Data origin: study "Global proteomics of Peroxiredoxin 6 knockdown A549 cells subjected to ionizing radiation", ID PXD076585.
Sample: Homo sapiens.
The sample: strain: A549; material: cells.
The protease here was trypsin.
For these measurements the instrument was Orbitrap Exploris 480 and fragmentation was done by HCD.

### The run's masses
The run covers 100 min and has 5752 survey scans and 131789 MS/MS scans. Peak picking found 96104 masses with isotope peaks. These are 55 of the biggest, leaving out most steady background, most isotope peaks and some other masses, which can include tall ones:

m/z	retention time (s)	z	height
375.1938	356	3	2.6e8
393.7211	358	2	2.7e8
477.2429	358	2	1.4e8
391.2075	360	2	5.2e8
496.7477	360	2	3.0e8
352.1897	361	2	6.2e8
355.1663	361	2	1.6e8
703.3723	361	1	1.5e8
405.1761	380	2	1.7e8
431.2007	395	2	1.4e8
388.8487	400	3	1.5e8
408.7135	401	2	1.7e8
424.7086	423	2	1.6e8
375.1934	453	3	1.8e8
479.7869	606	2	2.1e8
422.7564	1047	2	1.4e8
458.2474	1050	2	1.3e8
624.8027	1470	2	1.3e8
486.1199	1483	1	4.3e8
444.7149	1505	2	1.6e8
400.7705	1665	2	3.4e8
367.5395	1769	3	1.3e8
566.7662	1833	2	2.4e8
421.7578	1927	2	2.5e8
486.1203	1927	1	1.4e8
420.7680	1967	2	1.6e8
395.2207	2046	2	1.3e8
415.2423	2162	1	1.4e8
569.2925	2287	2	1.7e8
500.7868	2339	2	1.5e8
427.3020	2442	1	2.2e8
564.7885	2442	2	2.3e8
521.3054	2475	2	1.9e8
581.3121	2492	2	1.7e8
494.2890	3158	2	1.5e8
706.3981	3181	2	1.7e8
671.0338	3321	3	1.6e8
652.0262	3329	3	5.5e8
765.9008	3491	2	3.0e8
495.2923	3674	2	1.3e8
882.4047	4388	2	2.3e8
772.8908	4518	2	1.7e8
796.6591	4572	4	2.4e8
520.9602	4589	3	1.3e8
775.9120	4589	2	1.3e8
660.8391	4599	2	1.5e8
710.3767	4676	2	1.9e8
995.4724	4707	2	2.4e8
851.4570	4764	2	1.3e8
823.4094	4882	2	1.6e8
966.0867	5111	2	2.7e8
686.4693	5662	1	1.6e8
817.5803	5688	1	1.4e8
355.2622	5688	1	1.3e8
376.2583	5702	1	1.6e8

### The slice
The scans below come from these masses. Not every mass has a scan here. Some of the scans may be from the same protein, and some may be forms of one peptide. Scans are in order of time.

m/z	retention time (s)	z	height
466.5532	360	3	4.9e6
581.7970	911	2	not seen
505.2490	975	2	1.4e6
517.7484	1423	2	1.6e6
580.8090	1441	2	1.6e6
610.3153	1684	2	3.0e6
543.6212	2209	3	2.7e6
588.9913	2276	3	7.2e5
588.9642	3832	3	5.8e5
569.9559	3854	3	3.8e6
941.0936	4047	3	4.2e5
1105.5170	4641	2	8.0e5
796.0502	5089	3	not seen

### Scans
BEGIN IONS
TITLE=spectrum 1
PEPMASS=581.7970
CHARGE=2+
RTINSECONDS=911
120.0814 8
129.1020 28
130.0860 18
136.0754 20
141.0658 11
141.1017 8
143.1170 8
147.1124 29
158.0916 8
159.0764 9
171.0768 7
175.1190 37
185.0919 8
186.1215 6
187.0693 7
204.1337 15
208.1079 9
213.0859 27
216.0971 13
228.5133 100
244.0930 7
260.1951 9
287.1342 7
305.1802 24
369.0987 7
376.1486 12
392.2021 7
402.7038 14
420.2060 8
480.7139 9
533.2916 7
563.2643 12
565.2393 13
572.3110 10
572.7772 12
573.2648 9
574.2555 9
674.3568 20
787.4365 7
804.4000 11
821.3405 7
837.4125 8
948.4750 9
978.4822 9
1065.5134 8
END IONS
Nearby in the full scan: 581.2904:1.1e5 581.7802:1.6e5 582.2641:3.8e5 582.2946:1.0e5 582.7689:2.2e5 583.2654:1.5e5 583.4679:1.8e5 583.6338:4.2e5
ID: PDYLGADQRK (98%)
Matched peaks:
147.11	y1
674.36	y6
787.44	y7
1065.51	y9
213.09	b2
376.15	b3
129.10	y1-H2O
130.09	y1-NH3
185.09	a2
244.09	int. GAD
136.08	imm Y

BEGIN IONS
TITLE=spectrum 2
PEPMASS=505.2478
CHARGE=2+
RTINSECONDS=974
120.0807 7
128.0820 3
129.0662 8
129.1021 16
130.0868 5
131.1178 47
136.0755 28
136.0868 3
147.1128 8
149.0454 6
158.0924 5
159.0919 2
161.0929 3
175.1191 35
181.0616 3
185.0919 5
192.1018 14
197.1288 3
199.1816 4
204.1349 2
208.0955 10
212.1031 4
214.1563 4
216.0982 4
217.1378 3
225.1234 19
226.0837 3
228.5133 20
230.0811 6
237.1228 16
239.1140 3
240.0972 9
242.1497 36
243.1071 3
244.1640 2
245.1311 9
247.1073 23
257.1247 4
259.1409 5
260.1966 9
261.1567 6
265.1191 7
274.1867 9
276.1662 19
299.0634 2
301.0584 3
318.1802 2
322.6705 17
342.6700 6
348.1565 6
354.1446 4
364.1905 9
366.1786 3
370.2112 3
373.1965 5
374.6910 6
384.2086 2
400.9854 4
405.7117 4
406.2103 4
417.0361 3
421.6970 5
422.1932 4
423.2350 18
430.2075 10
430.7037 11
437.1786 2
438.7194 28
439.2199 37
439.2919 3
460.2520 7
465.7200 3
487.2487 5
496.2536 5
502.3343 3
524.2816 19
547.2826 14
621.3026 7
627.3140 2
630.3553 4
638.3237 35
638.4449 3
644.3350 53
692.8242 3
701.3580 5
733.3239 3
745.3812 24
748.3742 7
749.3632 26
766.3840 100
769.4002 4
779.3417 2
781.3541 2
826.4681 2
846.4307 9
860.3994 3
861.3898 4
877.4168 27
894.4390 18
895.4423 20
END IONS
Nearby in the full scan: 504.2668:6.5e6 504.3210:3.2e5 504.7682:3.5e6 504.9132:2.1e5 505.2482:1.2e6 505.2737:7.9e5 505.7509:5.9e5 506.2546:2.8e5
ID: YTTPSGEVR (99%)
Matched peaks:
175.12	y1
274.19	y2
460.25	y4
547.28	y5
644.34	y6
322.67	y6++
745.38	y7
373.20	y7++
846.43	y8
265.12	b2
158.09	y1-NH3
627.31	y6-NH3
364.19	y7-H2O++
247.11	b2-H2O
348.16	b3-H2O
237.12	a2
136.08	imm Y
Likely co-fragmented peptide: IQQNTFTR, charge 2, m/z 504.27; its peaks: b2 242.15, y2 276.17, y3 423.24, y4 524.28, y5 638.32, y6 766.38, y7 894.44

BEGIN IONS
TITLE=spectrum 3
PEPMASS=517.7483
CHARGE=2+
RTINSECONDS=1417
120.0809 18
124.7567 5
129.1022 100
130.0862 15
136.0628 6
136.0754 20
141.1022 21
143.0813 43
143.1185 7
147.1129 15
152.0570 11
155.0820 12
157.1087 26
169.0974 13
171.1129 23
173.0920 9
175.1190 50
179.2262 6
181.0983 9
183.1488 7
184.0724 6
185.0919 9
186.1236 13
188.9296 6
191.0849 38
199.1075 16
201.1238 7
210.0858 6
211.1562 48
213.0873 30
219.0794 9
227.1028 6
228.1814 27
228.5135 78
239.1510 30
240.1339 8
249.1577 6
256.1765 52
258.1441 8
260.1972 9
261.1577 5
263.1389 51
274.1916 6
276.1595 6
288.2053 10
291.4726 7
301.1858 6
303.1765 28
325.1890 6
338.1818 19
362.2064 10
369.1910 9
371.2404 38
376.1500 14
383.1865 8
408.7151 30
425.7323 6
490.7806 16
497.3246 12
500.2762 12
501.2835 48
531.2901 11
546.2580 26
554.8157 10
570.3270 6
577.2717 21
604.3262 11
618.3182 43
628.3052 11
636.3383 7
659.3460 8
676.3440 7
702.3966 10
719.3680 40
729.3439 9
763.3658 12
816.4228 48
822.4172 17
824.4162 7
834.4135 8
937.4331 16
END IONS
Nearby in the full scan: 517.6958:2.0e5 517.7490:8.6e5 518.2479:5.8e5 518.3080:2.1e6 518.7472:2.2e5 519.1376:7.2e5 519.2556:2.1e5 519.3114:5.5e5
Compared with scan 1, this peptide measures about 128.10 Da lighter. The peaks in common include scan 1's b2 and b3. Shifted by that mass: scan 1's y7 to 659.35 (y6 here), y9 to 937.43 (y8 here).
ID: PDYLGADQR (90%)
Matched peaks:
175.12	y1
303.18	y2
659.35	y6
822.42	y7
937.43	y8
213.09	b2
376.15	b3
546.26	b5
157.11	y1-H2O
185.09	a2
136.08	imm Y

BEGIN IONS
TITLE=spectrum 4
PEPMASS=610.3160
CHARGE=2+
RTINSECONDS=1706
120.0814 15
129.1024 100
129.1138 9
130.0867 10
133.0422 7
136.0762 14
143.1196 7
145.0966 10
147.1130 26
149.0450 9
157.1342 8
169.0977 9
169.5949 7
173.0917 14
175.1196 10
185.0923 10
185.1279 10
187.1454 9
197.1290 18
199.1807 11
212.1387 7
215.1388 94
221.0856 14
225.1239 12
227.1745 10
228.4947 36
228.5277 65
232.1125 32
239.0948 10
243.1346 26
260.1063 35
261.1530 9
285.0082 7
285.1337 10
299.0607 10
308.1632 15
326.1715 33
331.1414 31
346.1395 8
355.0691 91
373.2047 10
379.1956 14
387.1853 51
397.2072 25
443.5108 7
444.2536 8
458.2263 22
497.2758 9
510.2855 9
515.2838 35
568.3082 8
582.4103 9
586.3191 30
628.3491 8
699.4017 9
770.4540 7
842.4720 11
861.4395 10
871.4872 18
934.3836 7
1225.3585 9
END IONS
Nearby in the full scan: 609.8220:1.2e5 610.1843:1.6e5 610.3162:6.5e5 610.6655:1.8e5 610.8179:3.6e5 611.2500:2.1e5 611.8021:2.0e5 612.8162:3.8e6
ID: no confident match

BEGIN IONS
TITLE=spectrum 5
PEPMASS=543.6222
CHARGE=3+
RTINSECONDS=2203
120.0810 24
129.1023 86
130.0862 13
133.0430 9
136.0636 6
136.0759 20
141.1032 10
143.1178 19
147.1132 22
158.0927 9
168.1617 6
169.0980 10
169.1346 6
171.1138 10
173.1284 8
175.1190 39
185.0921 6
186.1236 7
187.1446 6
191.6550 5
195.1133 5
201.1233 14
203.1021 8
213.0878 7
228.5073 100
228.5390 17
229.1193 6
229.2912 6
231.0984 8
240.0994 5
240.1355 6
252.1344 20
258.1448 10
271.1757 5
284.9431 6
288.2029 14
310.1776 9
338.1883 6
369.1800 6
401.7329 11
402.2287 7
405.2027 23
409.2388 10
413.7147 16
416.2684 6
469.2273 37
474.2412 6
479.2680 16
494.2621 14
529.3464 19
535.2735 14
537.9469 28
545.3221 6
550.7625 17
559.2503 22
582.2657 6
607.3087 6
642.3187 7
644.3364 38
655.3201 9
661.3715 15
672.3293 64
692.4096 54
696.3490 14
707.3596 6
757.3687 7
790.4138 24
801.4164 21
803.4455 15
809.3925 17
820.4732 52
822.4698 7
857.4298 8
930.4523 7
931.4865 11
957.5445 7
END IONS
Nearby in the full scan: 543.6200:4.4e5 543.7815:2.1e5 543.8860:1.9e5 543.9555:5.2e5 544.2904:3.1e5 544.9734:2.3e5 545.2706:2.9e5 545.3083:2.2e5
ID: RDAESIHQYLLQR (98%)
Matched peaks:
175.12	y1
416.27	y3
529.35	y4
692.41	y5
820.47	y6
957.54	y7
479.27	y7++
559.25	b5
672.33	b6
809.39	b7
405.20	b7++
469.23	b8++
550.76	b9++
607.31	b10++
158.09	y1-NH3
338.19	y5-NH3++
803.45	y6-NH3
402.23	y6-NH3++
655.32	b11-NH3++
644.34	a6
537.95	precursor-NH3+++
136.08	imm Y

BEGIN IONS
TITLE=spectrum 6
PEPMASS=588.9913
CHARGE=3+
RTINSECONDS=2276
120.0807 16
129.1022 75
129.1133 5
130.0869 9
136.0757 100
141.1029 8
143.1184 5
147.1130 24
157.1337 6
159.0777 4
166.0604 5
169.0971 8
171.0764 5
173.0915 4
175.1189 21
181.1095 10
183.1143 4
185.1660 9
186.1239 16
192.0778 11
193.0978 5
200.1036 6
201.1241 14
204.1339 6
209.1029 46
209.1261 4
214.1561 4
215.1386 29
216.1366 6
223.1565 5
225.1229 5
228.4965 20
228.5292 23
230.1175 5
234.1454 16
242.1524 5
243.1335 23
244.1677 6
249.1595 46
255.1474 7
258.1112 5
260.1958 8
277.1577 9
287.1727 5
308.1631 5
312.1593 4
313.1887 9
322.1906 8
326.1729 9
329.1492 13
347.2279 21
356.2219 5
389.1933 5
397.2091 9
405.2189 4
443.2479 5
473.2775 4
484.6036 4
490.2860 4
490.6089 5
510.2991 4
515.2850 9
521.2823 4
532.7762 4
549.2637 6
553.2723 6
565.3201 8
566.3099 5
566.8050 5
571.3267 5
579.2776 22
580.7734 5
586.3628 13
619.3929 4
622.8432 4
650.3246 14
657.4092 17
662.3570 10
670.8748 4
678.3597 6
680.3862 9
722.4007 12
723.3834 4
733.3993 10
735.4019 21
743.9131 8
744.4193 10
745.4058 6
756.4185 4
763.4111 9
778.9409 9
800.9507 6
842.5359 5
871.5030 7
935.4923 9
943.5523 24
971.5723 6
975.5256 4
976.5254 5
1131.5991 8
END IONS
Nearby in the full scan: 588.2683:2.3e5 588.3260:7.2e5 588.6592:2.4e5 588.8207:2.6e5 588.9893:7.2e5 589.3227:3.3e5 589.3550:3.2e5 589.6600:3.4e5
ID: AHIAQLC[Carbamidomethyl]EK[Carbamidomethyl]AGLLQR (70%) or AHIAQLC[Carbamidomethyl]E[Carbamidomethyl]KAGLLQR (5%) or something unlisted (25%)
The doubt is over which residue is modified.
Matched peaks (top candidate):
175.12	y1
586.36	y5
657.41	y6
842.54	y7
971.57	y8
1131.60	y9
566.31	y9++
622.84	y10++
722.40	y12++
778.94	y13++
209.10	b2
322.19	b3
521.28	b5
678.36	y11-NH3++
389.19	b7-NH3++
723.38	b13-NH3++
181.11	a2
129.11	imm R

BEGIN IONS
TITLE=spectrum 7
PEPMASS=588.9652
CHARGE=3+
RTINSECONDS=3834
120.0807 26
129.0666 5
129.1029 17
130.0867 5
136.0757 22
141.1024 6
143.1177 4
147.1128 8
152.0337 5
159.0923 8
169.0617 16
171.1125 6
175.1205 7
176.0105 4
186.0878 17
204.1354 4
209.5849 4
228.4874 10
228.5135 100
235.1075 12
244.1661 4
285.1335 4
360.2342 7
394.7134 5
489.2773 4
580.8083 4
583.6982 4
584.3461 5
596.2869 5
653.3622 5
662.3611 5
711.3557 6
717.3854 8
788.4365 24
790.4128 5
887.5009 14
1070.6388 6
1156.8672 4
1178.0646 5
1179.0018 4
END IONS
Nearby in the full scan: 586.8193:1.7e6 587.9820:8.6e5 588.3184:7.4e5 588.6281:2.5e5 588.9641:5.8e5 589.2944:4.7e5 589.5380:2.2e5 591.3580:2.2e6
ID: GQFSTDELVAEVEK[Carbamidomethyl]R (70%) or something unlisted (30%)
Matched peaks:
175.12	y1
360.23	y2
489.28	y3
717.39	y5
788.44	y6
394.71	y6++
887.50	y7
790.41	y13++
186.09	b2
169.06	b2-NH3
120.08	imm F

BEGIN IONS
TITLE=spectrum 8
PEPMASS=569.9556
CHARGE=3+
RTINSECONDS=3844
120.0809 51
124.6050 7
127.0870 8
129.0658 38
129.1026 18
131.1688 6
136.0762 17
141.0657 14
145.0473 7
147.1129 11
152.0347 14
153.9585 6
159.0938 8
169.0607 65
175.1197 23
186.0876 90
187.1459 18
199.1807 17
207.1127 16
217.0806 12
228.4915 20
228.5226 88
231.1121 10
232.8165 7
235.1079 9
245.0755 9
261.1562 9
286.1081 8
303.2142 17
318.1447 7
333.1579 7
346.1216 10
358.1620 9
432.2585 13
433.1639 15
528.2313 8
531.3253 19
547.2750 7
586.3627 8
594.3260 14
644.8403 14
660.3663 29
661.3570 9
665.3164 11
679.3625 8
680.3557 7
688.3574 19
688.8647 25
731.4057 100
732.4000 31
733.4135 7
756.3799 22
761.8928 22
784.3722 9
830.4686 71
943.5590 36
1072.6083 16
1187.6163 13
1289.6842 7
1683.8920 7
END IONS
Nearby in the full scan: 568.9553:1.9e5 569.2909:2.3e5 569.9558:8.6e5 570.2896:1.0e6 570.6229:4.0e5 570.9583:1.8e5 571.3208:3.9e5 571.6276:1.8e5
ID: GQFSTDELVAEVEKR (99%)
Matched peaks:
175.12	y1
303.21	y2
432.26	y3
531.33	y4
660.37	y5
731.41	y6
830.47	y7
943.56	y8
1072.61	y9
1187.62	y10
594.33	y10++
644.84	y11++
688.36	y12++
761.89	y13++
186.09	b2
333.16	b3
679.36	y12-H2O++
169.06	b2-NH3
207.11	int. FS-CO
217.08	int. TD
235.11	int. FS
245.08	int. DE
358.16	int. DEL
120.08	imm F
688.86	y12++ 13C

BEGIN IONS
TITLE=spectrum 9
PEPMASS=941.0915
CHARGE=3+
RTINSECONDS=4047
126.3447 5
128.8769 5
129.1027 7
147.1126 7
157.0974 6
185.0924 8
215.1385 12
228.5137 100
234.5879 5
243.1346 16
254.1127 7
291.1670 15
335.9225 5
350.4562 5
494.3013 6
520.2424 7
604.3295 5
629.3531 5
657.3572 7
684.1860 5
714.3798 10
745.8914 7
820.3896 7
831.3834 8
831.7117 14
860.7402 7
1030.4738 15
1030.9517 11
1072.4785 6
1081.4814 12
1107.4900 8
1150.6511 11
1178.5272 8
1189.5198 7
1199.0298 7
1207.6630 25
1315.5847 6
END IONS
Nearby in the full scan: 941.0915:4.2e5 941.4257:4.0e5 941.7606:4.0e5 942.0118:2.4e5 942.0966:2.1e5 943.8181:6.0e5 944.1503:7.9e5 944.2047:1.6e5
ID: LESPSFTGTGDTEIAHATEDLENN[Deamidated]GSK (85%) or something unlisted (15%)
Matched peaks:
147.11	y1
291.17	y3
520.24	y5
1107.49	y10
1178.53	y11
1315.58	y12
831.38	y24+++
243.13	b2
1030.47	b20++
129.10	y1-H2O
1072.48	y21-NH3++
1189.52	y23-NH3++
215.14	a2
831.71	y24+++ 13C

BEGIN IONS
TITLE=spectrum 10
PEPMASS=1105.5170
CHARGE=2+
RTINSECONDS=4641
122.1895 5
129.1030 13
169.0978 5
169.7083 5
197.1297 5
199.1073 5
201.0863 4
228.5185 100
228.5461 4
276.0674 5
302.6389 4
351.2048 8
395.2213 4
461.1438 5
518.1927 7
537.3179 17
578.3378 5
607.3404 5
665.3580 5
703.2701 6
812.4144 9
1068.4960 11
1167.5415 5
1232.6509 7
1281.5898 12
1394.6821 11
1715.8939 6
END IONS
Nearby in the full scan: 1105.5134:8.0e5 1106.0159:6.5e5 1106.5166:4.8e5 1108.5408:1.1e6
ID: no peptide assigned

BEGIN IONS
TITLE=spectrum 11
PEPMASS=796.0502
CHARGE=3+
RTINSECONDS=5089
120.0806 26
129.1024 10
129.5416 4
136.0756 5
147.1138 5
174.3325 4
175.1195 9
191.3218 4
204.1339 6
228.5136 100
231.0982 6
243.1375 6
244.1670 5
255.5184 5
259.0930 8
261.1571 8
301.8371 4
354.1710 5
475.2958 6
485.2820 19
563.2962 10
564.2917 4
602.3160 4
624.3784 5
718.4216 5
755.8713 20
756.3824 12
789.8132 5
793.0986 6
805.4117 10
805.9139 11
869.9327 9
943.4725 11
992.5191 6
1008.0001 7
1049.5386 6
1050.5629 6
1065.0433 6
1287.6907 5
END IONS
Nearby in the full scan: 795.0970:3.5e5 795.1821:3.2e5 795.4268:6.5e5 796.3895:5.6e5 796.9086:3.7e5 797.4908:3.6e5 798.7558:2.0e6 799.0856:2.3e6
ID: EELEFEVPFRDLGFN[Deamidated]GAPYR (80%) or something unlisted (20%)
Matched peaks:
175.12	y1
563.30	y5
755.87	y13++
805.41	y14++
869.93	y15++
943.47	y16++
259.09	b2
354.17	b3-H2O
231.10	a2
120.08	imm F
136.08	imm Y
805.91	y14++ 13C

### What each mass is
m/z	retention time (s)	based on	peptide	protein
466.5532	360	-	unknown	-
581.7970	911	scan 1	PDYLGADQRK	PSMC2
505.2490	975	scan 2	YTTPSGEVR	NPEPPS (or a close relative)
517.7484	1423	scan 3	PDYLGADQR	PSMC2
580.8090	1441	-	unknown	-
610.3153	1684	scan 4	unknown	-
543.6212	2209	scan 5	RDAESIHQYLLQR	NPEPPS
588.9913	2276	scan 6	AHIAQLC[Carbamidomethyl]EK[Carbamidomethyl]AGLLQR (uncertain)	CLTC, if the peptide is right
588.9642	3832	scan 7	GQFSTDELVAEVEK[Carbamidomethyl]R (uncertain)	CLTC (or a close relative), if the peptide is right
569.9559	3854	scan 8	GQFSTDELVAEVEKR	CLTC (or a close relative)
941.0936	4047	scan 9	LESPSFTGTGDTEIAHATEDLENN[Deamidated]GSK	NSUN2
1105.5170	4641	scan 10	unknown	-
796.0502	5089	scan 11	EELEFEVPFRDLGFN[Deamidated]GAPYR (uncertain)	SUPT16H, if the peptide is right

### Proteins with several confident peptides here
- Scans 1 and 3: 2 peptides of 26S proteasome regulatory subunit 7 (PSMC2, P35998). These scans cover residues 2-11 of its 433 residues.
- Scans 2 and 5: 2 peptides of Puromycin-sensitive aminopeptidase (NPEPPS, P55786). These scans cover residues 164-172 and 900-912 of its 919 residues. 1 of the peptides could also come from a close relative.